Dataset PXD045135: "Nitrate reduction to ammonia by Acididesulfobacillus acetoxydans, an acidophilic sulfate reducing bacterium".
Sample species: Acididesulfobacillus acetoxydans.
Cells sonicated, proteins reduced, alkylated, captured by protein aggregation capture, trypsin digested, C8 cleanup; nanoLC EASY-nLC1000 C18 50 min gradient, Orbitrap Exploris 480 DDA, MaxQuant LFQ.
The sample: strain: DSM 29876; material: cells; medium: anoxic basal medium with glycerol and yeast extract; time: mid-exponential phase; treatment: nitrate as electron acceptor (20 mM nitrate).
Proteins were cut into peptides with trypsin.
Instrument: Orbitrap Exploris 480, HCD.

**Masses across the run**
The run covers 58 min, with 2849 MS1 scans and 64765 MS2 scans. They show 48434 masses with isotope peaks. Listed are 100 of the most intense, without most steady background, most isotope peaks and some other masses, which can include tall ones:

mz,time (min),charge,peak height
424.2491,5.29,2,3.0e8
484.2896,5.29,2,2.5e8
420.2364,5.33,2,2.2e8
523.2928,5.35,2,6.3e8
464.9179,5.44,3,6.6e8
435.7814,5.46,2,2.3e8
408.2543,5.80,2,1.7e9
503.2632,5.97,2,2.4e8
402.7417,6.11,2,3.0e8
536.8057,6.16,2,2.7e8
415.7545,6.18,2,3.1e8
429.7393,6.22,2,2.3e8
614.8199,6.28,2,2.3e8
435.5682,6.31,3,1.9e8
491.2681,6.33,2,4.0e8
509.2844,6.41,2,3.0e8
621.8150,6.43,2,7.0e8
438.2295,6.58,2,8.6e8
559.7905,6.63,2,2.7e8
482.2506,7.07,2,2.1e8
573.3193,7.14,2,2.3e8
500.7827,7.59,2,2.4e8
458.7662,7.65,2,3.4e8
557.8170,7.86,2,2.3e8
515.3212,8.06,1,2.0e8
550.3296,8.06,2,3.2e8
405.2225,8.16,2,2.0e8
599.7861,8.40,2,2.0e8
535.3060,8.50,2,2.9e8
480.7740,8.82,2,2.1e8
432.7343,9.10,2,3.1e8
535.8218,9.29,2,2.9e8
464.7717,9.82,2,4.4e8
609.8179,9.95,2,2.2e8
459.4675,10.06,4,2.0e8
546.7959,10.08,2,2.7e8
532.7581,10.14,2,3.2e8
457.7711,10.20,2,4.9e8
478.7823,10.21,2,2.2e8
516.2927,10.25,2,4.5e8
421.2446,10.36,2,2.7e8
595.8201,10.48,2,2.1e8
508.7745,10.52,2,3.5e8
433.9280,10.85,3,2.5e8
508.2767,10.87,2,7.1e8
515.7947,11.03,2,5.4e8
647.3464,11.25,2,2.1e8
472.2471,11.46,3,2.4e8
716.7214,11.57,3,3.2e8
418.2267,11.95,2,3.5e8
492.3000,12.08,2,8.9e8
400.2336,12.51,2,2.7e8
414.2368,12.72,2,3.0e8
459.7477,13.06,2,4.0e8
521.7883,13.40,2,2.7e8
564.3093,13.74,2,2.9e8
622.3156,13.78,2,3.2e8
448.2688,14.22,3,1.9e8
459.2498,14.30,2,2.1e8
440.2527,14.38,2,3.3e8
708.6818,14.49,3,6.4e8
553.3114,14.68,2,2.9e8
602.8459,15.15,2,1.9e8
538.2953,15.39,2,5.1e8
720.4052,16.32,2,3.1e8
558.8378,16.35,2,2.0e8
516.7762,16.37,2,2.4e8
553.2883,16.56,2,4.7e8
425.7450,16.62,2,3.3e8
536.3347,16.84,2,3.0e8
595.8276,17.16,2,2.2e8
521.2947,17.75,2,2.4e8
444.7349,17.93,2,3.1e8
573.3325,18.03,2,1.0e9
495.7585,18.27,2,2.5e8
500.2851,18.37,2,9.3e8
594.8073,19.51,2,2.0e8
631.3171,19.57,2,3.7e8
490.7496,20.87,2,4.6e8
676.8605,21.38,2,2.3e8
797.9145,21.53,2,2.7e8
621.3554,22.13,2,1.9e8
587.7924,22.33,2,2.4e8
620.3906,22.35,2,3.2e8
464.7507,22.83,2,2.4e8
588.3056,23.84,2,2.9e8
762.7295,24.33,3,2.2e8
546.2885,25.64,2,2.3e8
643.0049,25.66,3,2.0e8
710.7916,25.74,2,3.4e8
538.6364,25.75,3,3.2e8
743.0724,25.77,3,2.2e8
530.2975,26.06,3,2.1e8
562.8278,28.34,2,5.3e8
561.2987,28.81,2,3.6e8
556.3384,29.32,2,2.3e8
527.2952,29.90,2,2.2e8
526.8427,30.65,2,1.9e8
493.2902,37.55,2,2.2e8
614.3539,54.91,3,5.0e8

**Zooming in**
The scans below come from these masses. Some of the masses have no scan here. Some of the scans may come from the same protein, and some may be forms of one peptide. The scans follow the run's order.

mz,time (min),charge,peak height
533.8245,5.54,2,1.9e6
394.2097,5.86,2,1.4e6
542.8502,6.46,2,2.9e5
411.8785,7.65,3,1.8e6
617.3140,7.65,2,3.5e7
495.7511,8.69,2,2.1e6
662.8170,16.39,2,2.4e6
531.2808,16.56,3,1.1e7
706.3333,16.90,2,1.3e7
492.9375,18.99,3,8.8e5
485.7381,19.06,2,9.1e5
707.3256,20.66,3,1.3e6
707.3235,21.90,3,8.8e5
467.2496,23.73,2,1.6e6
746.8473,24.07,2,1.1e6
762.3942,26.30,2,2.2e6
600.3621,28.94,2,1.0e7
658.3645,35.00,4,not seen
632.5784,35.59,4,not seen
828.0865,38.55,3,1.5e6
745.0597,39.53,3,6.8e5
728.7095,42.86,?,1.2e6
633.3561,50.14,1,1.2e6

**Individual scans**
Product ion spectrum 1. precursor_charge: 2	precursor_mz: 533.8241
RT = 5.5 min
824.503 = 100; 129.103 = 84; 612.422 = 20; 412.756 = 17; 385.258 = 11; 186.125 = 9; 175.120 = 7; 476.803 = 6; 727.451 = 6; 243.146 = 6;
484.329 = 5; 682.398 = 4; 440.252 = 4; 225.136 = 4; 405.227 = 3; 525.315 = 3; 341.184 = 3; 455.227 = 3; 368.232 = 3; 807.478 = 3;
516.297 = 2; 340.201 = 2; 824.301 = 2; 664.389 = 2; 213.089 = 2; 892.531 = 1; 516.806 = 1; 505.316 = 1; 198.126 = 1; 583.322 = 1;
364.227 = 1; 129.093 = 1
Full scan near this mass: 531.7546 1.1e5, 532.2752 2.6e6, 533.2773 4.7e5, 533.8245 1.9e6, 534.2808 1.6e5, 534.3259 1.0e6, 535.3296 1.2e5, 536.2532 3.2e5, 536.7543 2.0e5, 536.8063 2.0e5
Suggested sequence: GGKPDKVPIR (99%)
Explained peaks: y1 (175.120); internal-GK (186.125); internal-PD (213.089); b3-H2O (225.136); b3 (243.146); b4 (340.201); internal-KPD (341.184); y6++ (364.227); y3-NH3 (368.232); y3 (385.258); y7++ (412.756); internal-PDKV (440.252); b5 (455.227); y8++ (476.803); y4 (484.329); y9++ (505.316); parent-NH3++ (525.315); b6 (583.322); y5 (612.422); b7 (682.398); y6 (727.451); y7-NH3 (807.478); y7 (824.503); b9 (892.531)

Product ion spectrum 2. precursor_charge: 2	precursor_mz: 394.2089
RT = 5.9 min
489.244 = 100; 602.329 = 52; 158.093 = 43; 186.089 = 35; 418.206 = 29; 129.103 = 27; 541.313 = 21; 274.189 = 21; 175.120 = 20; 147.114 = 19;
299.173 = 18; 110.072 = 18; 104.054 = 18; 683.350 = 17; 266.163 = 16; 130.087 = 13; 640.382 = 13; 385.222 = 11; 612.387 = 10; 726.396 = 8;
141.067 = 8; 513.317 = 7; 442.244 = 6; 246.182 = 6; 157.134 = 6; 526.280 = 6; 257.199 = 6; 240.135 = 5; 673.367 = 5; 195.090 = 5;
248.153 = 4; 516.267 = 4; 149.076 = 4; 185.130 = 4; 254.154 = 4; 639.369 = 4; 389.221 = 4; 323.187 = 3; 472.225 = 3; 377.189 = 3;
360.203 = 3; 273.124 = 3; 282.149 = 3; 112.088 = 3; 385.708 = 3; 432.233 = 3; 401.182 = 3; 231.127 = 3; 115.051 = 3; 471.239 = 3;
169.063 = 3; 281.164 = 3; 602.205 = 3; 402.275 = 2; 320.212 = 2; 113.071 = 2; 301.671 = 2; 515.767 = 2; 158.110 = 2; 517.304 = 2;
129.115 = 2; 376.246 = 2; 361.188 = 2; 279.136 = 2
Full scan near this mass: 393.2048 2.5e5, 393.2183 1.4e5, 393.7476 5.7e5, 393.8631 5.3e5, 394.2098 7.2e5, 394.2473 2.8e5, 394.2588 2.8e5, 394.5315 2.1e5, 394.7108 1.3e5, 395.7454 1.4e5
Suggested sequence: NAIAGADR (99%)
Explained peaks: immonium R-NH3 (112.088); immonium R (129.115); internal-AI-CO (157.134); a2 (158.093); b2-NH3 (169.063); y1 (175.120); internal-AI (185.130); b2 (186.089); y2-NH3 (273.124); b3-H2O (281.164); b3-NH3 (282.149); b3 (299.173); y6++ (301.671); y3 (361.188); y4-NH3 (401.182); y4 (418.206); y5 (489.244); y6 (602.329); y7 (673.367)

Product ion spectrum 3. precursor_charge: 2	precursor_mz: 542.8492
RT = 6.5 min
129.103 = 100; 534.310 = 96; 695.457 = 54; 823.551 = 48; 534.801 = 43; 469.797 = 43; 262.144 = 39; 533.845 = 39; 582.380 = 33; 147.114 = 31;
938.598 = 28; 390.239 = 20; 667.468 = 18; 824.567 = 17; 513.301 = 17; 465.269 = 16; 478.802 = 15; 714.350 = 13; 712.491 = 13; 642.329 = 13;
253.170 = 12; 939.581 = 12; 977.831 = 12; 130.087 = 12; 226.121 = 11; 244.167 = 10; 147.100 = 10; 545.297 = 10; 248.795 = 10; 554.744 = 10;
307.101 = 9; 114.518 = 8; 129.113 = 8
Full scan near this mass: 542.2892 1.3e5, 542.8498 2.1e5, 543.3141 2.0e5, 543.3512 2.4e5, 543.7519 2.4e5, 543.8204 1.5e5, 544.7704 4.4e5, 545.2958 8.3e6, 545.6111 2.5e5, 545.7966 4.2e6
Suggested sequence: LRQALIKDK (99%)
Explained peaks: y1-H2O (129.103); y1-NH3 (130.087); y1 (147.114); b2-NH3 (253.170); y2 (262.144); y3 (390.239); b8++ (469.797); parent-H2O++ (533.845); b5 (582.380); a6 (667.468); b6 (695.457); b7 (823.551); b8 (938.598)

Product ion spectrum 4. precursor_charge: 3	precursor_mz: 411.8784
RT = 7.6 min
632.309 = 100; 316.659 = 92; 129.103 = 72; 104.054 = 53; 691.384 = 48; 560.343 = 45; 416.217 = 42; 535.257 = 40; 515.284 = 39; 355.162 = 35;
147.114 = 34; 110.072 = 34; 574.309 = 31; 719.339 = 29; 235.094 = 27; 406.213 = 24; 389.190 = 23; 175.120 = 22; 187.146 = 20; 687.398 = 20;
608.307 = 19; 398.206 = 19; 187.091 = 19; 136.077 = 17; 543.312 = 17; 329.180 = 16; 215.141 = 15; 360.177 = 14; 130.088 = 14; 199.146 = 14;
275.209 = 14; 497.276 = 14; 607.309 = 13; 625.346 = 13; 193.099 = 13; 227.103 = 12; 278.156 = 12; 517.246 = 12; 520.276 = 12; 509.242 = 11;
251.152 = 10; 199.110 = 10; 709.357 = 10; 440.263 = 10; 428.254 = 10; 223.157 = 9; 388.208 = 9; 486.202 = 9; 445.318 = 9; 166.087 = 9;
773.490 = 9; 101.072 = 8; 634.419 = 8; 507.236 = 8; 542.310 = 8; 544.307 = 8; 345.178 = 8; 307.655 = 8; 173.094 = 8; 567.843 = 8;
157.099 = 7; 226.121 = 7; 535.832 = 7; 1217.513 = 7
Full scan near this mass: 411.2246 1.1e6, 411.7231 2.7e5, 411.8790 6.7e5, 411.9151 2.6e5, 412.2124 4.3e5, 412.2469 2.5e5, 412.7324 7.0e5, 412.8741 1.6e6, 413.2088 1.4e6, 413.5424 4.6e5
Suggested sequence: DKTAVSPEQMK (99%)
Explained peaks: immonium Q (101.072); immonium M (104.054); y1-H2O (129.103); y1-NH3 (130.088); y1 (147.114); b3++ (173.094); b2-H2O (226.121); b2-NH3 (227.103); y2 (278.156); y5-H2O++ (307.655); y5++ (316.659); b3 (345.178); internal-PEQ (355.162); y6++ (360.177); y3-NH3 (389.190); b4-H2O (398.206); y3 (406.213); b4 (416.217); internal-PEQM (486.202); b5-H2O (497.276); b5 (515.284); y4-H2O (517.246); y4 (535.257); y5 (632.309); y6 (719.339)

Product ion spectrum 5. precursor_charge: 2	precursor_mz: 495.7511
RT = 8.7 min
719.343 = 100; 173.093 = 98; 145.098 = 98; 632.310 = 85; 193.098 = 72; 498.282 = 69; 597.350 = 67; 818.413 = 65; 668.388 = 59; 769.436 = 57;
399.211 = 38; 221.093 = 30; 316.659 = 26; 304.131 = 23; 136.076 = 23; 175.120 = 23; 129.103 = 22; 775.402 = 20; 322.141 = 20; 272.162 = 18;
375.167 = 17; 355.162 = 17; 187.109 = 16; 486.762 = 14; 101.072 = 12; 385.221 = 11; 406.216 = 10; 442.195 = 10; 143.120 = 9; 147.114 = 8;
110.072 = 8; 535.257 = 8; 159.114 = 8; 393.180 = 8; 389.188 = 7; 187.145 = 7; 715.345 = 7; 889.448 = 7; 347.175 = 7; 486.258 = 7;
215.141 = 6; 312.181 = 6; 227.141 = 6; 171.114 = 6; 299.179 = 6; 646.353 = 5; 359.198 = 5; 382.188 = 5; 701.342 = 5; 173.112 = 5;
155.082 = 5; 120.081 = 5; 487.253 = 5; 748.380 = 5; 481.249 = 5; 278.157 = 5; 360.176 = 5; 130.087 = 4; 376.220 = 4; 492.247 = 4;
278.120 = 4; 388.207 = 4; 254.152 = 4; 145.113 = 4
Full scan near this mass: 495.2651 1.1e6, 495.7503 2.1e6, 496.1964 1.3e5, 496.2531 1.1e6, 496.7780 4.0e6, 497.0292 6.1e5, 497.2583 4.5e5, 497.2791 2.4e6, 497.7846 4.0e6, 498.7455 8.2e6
Relative to scan 4, this peptide measures about 243.13 Da lighter. Shared peaks include scan 4's y1, y2, y3, y4, y5, y5++, y6 and y6++. Moved by the same mass: scan 4's b4 to 173.093 (b2 here), b5 to 272.162 (b3 here).
Suggested sequence: TAVSPEQMK (99%)
Explained peaks: immonium Q (101.072); y1-H2O (129.103); y1-NH3 (130.087); internal-AV-CO (143.120); a2 (145.098); y1 (147.114); b2-H2O (155.082); internal-VS-CO (159.114); internal-AV (171.114); b2 (173.093); internal-VS (187.109); b3-H2O (254.152); b3 (272.162); y2 (278.157); y5++ (316.659); internal-PEQ (355.162); b4 (359.198); y6++ (360.176); y3-H2O (388.207); y3-NH3 (389.188); y3 (406.216); internal-SPEQ (442.195); y4 (535.257); y5 (632.310); y6 (719.343); y7 (818.413); y8 (889.448)

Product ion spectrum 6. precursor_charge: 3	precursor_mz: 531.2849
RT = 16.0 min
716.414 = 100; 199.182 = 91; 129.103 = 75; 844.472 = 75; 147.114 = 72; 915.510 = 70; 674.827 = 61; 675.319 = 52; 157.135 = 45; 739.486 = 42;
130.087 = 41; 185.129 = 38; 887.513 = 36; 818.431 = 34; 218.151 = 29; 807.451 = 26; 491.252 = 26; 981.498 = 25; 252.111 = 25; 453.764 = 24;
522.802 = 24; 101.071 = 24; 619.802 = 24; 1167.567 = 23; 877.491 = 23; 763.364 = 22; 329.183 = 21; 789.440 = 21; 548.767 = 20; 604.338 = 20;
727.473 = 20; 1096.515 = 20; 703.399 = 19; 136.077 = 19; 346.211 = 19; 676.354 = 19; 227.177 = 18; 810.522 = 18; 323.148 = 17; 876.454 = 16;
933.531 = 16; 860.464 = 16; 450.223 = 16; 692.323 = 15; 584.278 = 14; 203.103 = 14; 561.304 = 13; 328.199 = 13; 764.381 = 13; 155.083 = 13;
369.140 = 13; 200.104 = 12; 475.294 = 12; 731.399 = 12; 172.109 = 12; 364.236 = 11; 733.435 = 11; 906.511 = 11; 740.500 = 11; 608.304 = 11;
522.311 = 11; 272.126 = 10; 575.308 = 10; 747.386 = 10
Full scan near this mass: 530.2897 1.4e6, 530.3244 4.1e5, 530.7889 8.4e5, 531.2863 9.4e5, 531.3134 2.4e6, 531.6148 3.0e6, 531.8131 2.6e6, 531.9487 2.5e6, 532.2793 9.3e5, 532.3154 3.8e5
Suggested sequence: TTTTANLGTGLASAGQK (90%)
Explained peaks: immonium Q (101.071); y1-H2O (129.103); y1-NH3 (130.087); y1 (147.114); b2 (203.103); y7-NH3++ (329.183); y6 (561.304); y8 (731.399)
Probably co-isolated: ALIRFDQAK, charge 2, m/z 531.31; its peaks: b2 (185.129); y2 (218.151); y3 (346.211); y5 (608.304); b6 (716.414); b7 (844.472); y7 (877.491); b8 (915.510)

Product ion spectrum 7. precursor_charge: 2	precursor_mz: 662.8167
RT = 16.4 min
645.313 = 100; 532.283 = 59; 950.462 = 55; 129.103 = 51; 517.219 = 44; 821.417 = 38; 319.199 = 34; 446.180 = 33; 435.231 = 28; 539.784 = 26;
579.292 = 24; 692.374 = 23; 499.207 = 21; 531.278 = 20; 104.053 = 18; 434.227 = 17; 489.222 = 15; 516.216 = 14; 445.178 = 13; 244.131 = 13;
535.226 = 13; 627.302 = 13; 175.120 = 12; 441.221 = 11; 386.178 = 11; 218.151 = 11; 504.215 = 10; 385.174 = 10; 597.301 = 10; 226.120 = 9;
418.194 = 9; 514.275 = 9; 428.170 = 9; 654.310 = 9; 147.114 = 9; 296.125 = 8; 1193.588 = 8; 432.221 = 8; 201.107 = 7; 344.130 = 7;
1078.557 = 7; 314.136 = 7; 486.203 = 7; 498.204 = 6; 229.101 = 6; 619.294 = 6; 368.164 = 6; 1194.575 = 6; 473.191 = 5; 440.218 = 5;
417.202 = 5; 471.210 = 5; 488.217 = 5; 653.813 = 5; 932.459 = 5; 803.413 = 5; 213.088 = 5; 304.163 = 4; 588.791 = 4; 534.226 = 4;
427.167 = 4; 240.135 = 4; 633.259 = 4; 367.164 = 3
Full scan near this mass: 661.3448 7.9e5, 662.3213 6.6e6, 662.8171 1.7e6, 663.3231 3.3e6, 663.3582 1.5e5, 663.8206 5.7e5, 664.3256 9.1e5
Suggested sequence: MDKEELFQER (99%)
Explained peaks: immonium M (104.053); y1 (175.120); y2 (304.163); y3 (432.221); b4-H2O (486.203); b4 (504.215); y8++ (539.784); y4 (579.292); y9-NH3++ (588.791); y9++ (597.301); b5 (633.259); parent-H2O++ (653.813); parent-NH3++ (654.310); y5 (692.374); y6-H2O (803.413); y6 (821.417); y7-H2O (932.459); y7 (950.462); y8 (1078.557); y9 (1193.588)

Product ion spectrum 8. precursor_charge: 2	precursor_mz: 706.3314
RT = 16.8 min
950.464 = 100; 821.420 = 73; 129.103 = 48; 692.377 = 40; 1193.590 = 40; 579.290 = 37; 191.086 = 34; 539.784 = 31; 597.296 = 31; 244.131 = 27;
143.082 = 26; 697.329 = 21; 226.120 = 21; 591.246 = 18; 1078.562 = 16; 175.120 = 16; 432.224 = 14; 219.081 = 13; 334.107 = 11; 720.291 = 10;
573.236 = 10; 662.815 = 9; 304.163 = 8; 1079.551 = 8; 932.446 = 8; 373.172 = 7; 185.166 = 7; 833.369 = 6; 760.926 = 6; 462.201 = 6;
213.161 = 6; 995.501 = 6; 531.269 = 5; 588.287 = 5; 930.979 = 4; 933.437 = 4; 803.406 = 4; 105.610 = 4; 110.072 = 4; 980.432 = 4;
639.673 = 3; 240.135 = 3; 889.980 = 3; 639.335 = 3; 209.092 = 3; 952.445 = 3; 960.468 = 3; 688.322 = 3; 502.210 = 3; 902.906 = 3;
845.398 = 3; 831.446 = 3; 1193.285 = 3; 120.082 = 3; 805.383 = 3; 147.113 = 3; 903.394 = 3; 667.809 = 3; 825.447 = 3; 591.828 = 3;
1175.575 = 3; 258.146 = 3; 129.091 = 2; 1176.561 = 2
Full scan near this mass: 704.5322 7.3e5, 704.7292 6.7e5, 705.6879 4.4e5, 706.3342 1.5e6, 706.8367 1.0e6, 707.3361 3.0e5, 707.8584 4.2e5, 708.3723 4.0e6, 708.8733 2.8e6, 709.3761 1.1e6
Compared with scan 7, the neutral mass is about 87.03 Da heavier. The peaks in common include that scan's y4, y5, y6, y7, y8, y8++, y9 and y9++. Moved by the same mass: scan 7's b4 to 591.246 (b5 here), b5 to 720.291 (b6 here).
Suggested sequence: SMDKEELFQER (99%)
Explained peaks: immonium F (120.082); y1 (175.120); a2 (191.086); b2 (219.081); internal-KE-H2O (240.135); internal-DK (244.131); internal-KE (258.146); y2 (304.163); b3 (334.107); internal-DKE (373.172); y3 (432.224); b4 (462.201); y8-NH3++ (531.269); y8++ (539.784); b5-H2O (573.236); y4 (579.290); y9-H2O++ (588.287); b5 (591.246); y9++ (597.296); y10++ (662.815); y5 (692.377); parent-H2O++ (697.329); b6 (720.291); y6-H2O (803.406); a7 (805.383); y6 (821.420); b7 (833.369); y7-H2O (932.446); y7-NH3 (933.437); y7 (950.464); a8 (952.445); b8 (980.432); y8 (1078.562); y9-H2O (1175.575); y9-NH3 (1176.561); y9 (1193.590)

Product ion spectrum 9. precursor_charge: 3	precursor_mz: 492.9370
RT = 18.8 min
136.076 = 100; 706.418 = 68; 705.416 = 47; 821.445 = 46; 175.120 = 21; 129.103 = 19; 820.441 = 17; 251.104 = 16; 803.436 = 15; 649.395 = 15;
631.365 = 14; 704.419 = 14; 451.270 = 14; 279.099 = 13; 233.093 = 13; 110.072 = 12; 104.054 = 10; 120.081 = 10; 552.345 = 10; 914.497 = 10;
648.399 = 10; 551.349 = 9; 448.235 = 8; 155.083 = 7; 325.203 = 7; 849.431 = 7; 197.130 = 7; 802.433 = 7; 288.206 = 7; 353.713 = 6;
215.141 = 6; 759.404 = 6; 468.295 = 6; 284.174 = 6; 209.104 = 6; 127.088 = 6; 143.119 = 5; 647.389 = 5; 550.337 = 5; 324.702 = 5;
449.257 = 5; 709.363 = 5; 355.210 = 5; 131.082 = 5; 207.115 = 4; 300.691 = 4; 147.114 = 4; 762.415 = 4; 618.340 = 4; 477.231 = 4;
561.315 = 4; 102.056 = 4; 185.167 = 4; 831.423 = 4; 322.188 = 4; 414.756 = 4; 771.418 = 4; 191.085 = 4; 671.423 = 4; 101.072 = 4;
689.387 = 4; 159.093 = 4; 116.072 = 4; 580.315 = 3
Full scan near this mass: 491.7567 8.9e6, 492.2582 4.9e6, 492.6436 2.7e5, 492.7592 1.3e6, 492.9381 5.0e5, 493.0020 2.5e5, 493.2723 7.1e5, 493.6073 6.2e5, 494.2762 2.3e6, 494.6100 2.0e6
Suggested sequence: TSKTPLSMYLAHK (99%)
Explained peaks: immonium M (104.054); immonium H (110.072); y1-H2O (129.103); immonium Y (136.076); y1 (147.114); b3++ (159.093); y2 (284.174); internal-LAH (322.188); y3 (355.210); y4-NH3 (451.270); y4 (468.295); y5 (631.365); y7-H2O (831.423); y7 (849.431)

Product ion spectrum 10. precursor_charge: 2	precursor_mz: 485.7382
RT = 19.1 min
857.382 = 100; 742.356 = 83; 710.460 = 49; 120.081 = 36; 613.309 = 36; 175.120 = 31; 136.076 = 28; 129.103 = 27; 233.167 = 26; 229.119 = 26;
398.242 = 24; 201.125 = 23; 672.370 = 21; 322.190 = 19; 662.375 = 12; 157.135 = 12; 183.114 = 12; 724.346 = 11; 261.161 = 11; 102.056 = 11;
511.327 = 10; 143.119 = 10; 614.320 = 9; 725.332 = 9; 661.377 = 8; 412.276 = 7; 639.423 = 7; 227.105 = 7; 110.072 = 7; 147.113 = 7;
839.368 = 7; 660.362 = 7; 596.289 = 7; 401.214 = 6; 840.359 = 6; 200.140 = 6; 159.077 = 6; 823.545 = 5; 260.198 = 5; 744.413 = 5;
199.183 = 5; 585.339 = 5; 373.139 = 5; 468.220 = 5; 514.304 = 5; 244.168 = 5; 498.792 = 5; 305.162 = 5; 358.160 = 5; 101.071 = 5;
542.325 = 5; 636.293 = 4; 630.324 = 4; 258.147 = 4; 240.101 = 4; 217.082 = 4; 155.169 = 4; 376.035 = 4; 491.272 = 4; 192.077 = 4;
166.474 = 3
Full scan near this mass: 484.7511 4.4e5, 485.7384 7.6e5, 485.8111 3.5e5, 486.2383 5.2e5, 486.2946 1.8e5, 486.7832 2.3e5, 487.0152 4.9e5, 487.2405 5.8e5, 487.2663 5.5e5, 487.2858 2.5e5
Suggested sequence: LDEQYFR (99%)
Explained peaks: immonium Q (101.071); immonium E (102.056); immonium F (120.081); immonium Y (136.076); y1 (175.120); a2 (201.125); b2 (229.119); y2-NH3 (305.162); y2 (322.190); b3 (358.160); internal-DEQ (373.139); y3-NH3 (468.220); y4-NH3 (596.289); y4 (613.309); y5-H2O (724.346); y5-NH3 (725.332); y5 (742.356); y6-H2O (839.368); y6-NH3 (840.359); y6 (857.382)

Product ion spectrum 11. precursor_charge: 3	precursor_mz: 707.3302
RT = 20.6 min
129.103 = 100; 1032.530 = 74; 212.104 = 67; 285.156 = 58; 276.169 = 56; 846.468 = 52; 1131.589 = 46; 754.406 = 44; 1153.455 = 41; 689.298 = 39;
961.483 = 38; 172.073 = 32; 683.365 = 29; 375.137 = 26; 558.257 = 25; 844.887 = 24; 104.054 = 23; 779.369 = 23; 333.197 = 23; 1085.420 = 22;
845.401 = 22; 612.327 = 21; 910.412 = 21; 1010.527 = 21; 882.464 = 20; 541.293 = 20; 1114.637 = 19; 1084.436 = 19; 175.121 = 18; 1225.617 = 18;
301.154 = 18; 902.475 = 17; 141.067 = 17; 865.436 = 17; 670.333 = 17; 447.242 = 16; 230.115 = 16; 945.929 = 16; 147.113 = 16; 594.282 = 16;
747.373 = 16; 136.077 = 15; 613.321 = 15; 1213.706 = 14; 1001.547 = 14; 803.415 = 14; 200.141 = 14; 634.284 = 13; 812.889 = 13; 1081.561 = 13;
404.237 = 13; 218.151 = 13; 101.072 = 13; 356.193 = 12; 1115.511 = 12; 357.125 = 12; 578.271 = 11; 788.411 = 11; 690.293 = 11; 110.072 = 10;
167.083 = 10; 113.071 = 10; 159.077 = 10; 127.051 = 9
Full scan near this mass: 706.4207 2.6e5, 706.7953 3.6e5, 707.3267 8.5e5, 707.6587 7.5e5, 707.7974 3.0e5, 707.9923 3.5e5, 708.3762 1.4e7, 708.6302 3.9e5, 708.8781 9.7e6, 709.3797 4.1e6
Suggested sequence: GTAAMMM[Oxidation]ANGSAQQAAAHWAK (85%) / GTAAMM[Oxidation]MANGSAQQAAAHWAK (5%)
Explained peaks, assuming the first: immonium Q (101.072); immonium M (104.054); immonium H (110.072); y1-H2O (129.103); b2-H2O (141.067); y1 (147.113); b2 (159.077); y2-H2O (200.141); b3-H2O (212.104); y2 (218.151); b3 (230.115); b4 (301.154); y3 (404.237); y4 (541.293); y5 (612.327); y13++ (670.333); y6 (683.365); y15-CH4SO++ (747.373); y7 (754.406); y15++ (779.369); y16-CH4SO++ (812.889); y16++ (844.887); y8-NH3 (865.436); y8 (882.464); y17++ (910.412); y18++ (945.929); y9 (1010.527); y10 (1081.561); y12 (1225.617)

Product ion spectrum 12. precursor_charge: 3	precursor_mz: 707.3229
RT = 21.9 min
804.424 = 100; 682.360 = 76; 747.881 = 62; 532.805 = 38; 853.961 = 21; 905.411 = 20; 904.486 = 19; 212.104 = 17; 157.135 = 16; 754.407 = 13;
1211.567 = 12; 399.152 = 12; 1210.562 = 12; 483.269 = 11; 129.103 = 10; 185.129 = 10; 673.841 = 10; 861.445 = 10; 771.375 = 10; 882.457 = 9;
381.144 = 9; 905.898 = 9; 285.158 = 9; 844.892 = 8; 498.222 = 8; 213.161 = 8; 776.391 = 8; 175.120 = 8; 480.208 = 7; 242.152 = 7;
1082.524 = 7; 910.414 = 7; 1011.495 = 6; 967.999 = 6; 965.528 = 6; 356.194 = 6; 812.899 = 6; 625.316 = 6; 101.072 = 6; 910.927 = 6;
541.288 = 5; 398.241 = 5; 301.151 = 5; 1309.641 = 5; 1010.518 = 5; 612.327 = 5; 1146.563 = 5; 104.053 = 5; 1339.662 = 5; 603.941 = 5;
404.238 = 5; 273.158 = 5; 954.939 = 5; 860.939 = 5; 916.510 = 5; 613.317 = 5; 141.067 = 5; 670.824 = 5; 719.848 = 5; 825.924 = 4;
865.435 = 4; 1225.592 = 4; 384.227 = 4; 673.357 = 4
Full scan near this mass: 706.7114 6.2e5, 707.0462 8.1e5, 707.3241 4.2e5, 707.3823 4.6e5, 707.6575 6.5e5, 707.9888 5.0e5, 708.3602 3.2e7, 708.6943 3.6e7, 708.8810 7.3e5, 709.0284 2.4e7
The same precursor as scan 11. A modification may sit on another residue here, which would move the fragments between the two sites. Shared peaks include scan 11's y4, y5, y7, y8, y9, y12, y16++ and y17++.
Suggested sequence: GTAAMM[Oxidation]MANGSAQQAAAHWAK (80%) / GTAAMMM[Oxidation]ANGSAQQAAAHWAK (10%) / GTAAM[Oxidation]MMANGSAQQAAAHWAK (5%)
Explained peaks, assuming the first: immonium Q (101.072); immonium M (104.053); y1-H2O (129.103); b2-H2O (141.067); b3-H2O (212.104); a4 (273.158); b4 (301.151); y3 (404.238); y4 (541.288); y5 (612.327); y12++ (613.317); y7 (754.407); y15++ (771.375); y16++ (844.892); y8-NH3 (865.435); y8 (882.457); y17++ (910.414); y9 (1010.518); y12 (1225.592); y13 (1339.662)
Probably co-isolated: LAGGVAVIQVGAATETEM[Oxidation]KEK, charge 3, m/z 706.71; its peaks: b2 (185.129); b3 (242.152); b5 (398.241); y11 (1210.562); y12 (1309.641)

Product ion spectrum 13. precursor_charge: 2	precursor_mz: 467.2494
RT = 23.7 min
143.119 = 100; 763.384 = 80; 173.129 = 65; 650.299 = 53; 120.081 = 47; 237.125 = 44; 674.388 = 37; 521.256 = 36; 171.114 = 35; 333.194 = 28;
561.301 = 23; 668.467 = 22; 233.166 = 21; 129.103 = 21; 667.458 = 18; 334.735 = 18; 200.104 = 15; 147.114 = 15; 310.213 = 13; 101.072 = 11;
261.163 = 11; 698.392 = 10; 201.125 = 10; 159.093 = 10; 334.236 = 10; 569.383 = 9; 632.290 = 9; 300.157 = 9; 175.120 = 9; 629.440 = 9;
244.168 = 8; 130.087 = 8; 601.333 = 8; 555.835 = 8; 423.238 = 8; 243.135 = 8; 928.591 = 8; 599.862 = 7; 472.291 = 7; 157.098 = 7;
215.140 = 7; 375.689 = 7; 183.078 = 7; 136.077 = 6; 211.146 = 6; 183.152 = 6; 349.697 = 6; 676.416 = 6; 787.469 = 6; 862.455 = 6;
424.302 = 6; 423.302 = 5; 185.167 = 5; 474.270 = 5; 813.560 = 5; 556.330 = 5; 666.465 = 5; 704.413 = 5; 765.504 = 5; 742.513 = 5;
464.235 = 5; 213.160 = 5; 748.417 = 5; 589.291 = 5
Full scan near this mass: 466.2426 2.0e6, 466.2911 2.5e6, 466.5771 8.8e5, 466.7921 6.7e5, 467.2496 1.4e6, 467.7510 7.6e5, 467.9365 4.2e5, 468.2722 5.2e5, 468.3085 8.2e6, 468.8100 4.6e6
Suggested sequence: AVIEGMWK (99%)
Explained peaks: y1-H2O (129.103); y1-NH3 (130.087); a2 (143.119); y1 (147.114); immonium W (159.093); b2 (171.114); internal-IEG (300.157); y2 (333.194); y3 (464.235); y4 (521.256); y5-H2O (632.290); y5 (650.299); y6 (763.384); y7 (862.455)
Probably co-isolated: FLISEAVR, charge 2, m/z 467.77; its peaks: y1 (175.120); b2 (261.163); y4 (474.270); y5 (561.301); y6 (674.388); y7 (787.469)

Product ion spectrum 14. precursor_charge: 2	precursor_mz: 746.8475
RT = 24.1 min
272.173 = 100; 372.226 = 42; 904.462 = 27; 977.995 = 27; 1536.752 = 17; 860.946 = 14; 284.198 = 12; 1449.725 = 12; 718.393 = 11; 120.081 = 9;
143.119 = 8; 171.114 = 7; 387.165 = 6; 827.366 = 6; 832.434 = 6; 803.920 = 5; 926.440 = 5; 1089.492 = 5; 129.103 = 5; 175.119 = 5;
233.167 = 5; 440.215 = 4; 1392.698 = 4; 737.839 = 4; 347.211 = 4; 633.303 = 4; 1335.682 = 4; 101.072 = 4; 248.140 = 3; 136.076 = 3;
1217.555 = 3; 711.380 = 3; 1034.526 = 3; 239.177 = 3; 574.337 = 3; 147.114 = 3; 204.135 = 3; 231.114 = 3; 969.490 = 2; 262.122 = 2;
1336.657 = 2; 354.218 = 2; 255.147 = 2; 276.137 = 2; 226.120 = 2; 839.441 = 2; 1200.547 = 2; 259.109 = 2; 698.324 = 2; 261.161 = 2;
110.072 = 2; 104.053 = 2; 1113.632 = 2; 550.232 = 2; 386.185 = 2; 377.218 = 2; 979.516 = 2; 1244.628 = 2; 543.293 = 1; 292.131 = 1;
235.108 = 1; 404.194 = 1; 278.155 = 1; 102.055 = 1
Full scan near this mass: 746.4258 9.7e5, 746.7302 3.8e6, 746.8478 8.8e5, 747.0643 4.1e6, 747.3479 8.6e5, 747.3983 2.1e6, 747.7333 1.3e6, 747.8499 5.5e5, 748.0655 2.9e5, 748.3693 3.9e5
Suggested sequence: QFQYVEQEYMK (99%)
Explained peaks: a1 (101.072); immonium E (102.055); immonium M (104.053); immonium F (120.081); y1-H2O (129.103); immonium Y (136.076); y1 (147.114); a2 (248.140); b2-NH3 (259.109); b2 (276.137); y2 (278.155); b3-H2O (386.185); b3-NH3 (387.165); b3 (404.194); b4-NH3 (550.232); y5 (698.324); parent-H2O++ (737.839); y6 (827.366); y7 (926.440); y8 (1089.492); y9 (1217.555)

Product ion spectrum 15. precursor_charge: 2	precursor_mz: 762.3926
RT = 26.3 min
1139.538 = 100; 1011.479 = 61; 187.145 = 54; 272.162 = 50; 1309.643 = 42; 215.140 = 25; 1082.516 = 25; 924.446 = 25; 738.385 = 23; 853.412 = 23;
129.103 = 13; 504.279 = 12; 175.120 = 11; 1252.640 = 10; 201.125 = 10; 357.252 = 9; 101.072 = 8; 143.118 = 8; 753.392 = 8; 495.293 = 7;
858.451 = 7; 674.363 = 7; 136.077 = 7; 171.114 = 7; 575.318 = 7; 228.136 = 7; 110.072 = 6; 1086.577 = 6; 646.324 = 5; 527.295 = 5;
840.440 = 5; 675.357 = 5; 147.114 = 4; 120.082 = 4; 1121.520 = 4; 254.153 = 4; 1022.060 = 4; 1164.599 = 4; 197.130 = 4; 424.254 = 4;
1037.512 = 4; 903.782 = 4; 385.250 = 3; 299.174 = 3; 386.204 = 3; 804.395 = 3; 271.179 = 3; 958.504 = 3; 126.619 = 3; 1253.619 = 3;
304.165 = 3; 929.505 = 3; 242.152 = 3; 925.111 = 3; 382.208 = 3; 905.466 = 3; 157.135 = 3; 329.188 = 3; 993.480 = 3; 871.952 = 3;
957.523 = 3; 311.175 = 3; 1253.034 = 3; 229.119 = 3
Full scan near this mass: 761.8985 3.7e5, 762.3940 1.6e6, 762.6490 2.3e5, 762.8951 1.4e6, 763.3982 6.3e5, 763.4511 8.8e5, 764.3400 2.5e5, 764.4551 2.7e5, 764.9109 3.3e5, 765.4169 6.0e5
Suggested sequence: TLGLGASADYASLER (99%)
Explained peaks: immonium Y (136.077); internal-LG-CO (143.118); internal-LG (171.114); y1 (175.120); a2 (187.145); b2-H2O (197.130); internal-SL (201.125); b2 (215.140); internal-GLG (228.136); internal-LGA (242.152); b3-H2O (254.153); b3 (272.162); internal-GLGA (299.174); y2 (304.165); a4 (357.252); b4 (385.250); b5-H2O (424.254); b6-H2O (495.293); y4 (504.279); y5 (575.318); y13-H2O++ (646.324); y6 (738.385); parent-H2O++ (753.392); y7 (853.412); y8 (924.446); y9 (1011.479); y10 (1082.516); y11-H2O (1121.520); y11 (1139.538); y13 (1309.643)

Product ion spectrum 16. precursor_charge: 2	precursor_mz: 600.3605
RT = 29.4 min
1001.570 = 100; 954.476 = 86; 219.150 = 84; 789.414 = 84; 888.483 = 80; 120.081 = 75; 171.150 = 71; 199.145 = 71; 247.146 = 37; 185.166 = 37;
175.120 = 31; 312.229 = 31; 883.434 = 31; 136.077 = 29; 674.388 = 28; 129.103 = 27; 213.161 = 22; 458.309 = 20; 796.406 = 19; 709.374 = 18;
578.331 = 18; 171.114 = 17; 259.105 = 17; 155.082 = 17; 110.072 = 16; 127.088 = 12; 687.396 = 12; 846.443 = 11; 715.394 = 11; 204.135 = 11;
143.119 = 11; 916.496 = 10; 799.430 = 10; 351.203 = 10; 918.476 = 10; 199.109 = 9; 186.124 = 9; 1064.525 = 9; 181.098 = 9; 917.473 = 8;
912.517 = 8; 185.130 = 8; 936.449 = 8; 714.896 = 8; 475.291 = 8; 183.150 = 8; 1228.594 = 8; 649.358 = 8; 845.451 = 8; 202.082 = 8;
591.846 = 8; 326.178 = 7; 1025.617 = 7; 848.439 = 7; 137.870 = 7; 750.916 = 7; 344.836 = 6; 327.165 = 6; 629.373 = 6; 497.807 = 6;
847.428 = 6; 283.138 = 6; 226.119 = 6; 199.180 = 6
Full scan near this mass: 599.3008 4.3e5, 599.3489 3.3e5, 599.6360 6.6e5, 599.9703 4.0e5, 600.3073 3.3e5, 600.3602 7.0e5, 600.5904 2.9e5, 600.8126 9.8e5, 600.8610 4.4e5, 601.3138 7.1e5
Suggested sequence: VVLVDTDIGLR (99%)
Explained peaks: a2 (171.150); y1 (175.120); b2 (199.145); b3 (312.229); y4 (458.309); parent-NH3++ (591.846); y6 (674.388); y7 (789.414); y8 (888.483); b9 (912.517); y9 (1001.570)

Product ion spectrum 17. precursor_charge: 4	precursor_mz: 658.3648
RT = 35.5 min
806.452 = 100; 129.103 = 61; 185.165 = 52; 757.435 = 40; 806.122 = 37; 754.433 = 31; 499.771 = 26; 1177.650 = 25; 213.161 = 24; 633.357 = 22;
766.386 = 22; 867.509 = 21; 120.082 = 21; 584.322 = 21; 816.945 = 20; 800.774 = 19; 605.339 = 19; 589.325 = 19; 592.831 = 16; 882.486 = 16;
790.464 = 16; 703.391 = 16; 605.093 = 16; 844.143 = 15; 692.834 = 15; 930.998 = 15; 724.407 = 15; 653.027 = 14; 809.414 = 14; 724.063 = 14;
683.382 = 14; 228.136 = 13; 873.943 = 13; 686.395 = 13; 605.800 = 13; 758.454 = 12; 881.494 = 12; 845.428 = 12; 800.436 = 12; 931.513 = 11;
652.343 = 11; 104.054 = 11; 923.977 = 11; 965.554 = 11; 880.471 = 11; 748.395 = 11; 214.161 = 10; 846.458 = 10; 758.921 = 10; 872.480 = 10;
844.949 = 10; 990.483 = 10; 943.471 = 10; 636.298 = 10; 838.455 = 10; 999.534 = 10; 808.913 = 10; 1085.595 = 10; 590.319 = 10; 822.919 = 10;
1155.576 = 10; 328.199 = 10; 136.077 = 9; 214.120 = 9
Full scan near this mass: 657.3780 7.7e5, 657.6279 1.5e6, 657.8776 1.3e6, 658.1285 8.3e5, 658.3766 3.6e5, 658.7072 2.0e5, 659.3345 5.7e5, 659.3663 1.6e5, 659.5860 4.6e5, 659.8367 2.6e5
Suggested sequence: IRGEQVALMNLDIPDGLMNKFKK (90%)
Explained peaks: immonium M (104.054); immonium F (120.082); y1-H2O (129.103); b9++ (499.771); b5 (584.322); y10++ (589.325); b6 (683.382); y12++ (703.391); b7 (754.433); y14++ (816.945); b8 (867.509); y15-NH3++ (873.943); y8 (965.554); y10 (1177.650)

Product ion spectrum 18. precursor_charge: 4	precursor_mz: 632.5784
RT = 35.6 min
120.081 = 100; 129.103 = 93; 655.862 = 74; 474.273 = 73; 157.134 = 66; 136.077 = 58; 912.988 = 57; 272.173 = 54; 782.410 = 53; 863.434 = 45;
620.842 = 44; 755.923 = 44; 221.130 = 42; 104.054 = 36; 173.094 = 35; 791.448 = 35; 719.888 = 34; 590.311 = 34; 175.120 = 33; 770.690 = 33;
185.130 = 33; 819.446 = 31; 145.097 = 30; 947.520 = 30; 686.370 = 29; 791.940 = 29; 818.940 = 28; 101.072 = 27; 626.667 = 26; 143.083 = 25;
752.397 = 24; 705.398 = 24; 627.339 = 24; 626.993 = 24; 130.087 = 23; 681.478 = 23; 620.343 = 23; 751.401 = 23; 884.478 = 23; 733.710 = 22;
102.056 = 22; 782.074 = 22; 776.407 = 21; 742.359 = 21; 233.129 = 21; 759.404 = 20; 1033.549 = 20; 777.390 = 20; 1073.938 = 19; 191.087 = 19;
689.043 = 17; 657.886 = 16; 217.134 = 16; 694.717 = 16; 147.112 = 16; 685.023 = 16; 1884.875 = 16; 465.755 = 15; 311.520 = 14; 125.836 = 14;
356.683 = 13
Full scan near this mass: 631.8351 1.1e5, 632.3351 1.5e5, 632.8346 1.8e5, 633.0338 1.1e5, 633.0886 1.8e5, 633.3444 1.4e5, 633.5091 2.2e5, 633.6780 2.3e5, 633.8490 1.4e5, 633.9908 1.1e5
Suggested sequence: TTQMPVIYVISDALGETAEFVSR (55%)
Explained peaks: immonium Q (101.072); immonium E (102.056); immonium M (104.054); immonium F (120.081); immonium Y (136.077); y1 (175.120); y11++ (590.311); b9 (1033.549)

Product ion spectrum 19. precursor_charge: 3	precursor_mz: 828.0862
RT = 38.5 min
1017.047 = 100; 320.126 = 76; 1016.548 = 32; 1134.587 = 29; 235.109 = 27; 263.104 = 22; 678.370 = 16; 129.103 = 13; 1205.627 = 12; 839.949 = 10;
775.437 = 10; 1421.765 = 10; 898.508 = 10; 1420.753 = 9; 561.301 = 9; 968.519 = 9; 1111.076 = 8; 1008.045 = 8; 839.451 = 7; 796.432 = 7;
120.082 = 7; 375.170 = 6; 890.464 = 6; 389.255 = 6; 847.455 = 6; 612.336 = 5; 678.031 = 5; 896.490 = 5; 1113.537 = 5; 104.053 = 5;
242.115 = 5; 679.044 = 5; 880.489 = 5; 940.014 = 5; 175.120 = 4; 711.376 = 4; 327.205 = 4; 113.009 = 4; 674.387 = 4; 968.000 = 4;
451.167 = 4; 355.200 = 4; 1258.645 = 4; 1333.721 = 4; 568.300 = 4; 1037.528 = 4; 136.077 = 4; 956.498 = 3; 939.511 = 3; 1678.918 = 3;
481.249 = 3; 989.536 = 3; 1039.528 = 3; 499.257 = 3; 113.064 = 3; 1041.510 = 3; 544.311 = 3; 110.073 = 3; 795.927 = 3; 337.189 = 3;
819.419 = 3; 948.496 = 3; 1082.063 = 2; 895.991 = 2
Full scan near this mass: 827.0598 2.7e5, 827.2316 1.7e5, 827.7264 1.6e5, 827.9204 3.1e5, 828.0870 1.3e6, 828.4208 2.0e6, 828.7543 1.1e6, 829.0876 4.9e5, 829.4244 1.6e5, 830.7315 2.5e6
Suggested sequence: DFGMPGSISGISKAPFDTLGDTLR (99%)
Explained peaks: immonium M (104.053); immonium F (120.082); y1 (175.120); a2 (235.109); internal-PGS (242.115); b2 (263.104); b3 (320.126); internal-PGSI (355.200); y3 (389.255); b4 (451.167); internal-PGSISG (499.257); y5 (561.301); y6 (674.387); y7 (775.437); y15++ (795.927); y16++ (839.451); y16++ iso1 (839.949); y8 (890.464); y17++ (895.991); y17++ iso1 (896.490); y18++ (939.511); y18++ iso1 (940.014); y20++ (1016.548); y9 (1037.528); y21++ (1082.063); y10 (1134.587); y11 (1205.627); y12 (1333.721); y13 (1420.753); y13 iso1 (1421.765)

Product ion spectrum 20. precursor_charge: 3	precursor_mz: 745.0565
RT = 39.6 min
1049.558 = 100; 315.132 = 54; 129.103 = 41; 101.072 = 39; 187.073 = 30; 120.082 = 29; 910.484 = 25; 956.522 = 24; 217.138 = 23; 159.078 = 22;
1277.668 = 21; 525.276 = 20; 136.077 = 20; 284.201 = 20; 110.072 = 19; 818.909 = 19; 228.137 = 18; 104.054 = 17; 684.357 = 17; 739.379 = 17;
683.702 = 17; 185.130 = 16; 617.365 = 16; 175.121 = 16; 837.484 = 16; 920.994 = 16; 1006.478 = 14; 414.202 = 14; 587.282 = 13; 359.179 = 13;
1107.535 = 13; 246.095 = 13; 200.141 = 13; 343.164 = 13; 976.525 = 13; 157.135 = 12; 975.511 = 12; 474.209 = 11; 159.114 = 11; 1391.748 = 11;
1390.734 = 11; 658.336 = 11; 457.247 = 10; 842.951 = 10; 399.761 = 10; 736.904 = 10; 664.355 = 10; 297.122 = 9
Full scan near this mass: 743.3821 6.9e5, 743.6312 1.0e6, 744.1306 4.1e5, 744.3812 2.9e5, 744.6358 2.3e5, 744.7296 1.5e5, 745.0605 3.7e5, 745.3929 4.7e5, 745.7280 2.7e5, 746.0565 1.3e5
Suggested sequence: GEQVALMNLDIPDGLMNKFK (90%)
Explained peaks: immonium Q (101.072); immonium M (104.054); immonium F (120.082); y1-H2O (129.103); a2 (159.078); b2 (187.073); internal-VAL (284.201); b3-H2O (297.122); b3 (315.132); internal-NLD (343.164); internal-LMN (359.179); b4 (414.202); internal-MNLD (474.209); y9++ (525.276); parent-NH3+++ (739.379); y16++ (910.484); y9 (1049.558); y11 (1277.668)

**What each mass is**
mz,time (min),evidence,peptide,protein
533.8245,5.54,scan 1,GGKPDKVPIR,Uroporphyrinogen decarboxylase (A0A8S0XW31)
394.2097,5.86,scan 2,NAIAGADR,Septum site-determining protein MinD (A0A8S0VVG4)
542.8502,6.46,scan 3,LRQALIKDK,Septum site-determining protein MinD (A0A8S0VVG4)
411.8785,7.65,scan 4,DKTAVSPEQMK,Septum site-determining protein MinD (A0A8S0VVG4)
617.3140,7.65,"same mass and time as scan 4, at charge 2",DKTAVSPEQMK,Septum site-determining protein MinD (A0A8S0VVG4)
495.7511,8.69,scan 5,TAVSPEQMK,Septum site-determining protein MinD (A0A8S0VVG4)
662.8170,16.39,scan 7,MDKEELFQER,Uroporphyrinogen decarboxylase (A0A8S0XW31)
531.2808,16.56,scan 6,TTTTANLGTGLASAGQK,Septum site-determining protein MinD (A0A8S0VVG4)
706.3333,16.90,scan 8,SMDKEELFQER,Uroporphyrinogen decarboxylase (A0A8S0XW31)
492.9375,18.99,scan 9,TSKTPLSMYLAHK,"Putative pyruvate, phosphate dikinase regulatory protein (A0A8S0X271)"
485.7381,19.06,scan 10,LDEQYFR,"Putative pyruvate, phosphate dikinase regulatory protein (A0A8S0X271)"
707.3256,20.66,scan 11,GTAAMMM[Oxidation]ANGSAQQAAAHWAK (site uncertain),Uroporphyrinogen decarboxylase (A0A8S0XW31)
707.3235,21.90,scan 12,GTAAMM[Oxidation]MANGSAQQAAAHWAK (site uncertain),Uroporphyrinogen decarboxylase (A0A8S0XW31)
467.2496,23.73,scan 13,AVIEGMWK,Uroporphyrinogen decarboxylase (A0A8S0XW31)
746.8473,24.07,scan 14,QFQYVEQEYMK,Uroporphyrinogen decarboxylase (A0A8S0XW31)
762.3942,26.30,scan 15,TLGLGASADYASLER,"Putative pyruvate, phosphate dikinase regulatory protein (A0A8S0X271)"
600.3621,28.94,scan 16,VVLVDTDIGLR,Septum site-determining protein MinD (A0A8S0VVG4)
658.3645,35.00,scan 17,IRGEQVALMNLDIPDGLMNKFKK,Septum site-determining protein MinD (A0A8S0VVG4)
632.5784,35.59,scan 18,TTQMPVIYVISDALGETAEFVSR (uncertain),"Putative pyruvate, phosphate dikinase regulatory protein (A0A8S0X271), if the peptide is right"
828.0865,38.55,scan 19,DFGMPGSISGISKAPFDTLGDTLR,Uroporphyrinogen decarboxylase (A0A8S0XW31)
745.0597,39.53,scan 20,GEQVALMNLDIPDGLMNKFK,Septum site-determining protein MinD (A0A8S0VVG4)
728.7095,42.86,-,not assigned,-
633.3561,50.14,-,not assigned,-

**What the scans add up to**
- Scans 1, 7, 8, 11, 12, 13, 14 and 19: 7 peptides of Uroporphyrinogen decarboxylase (DEACI_1430, A0A8S0XW31). These scans cover residues 2-12, 22-31, 104-114, 156-200 and 270-277 of its 391 residues.
- Scans 2, 3, 4, 5, 6, 16, 17 and 20: 8 peptides of Septum site-determining protein MinD (DEACI_0055, A0A8S0VVG4). These scans cover residues 17-44, 70-78, 93-103, 130-137 and 237-259 of its 264 residues.
- Scans 9, 10 and 15: 3 peptides of Putative pyruvate, phosphate dikinase regulatory protein (DEACI_1287, A0A8S0X271). These scans cover residues 116-122, 155-167 and 214-228 of its 273 residues. Scan 18 may belong here too.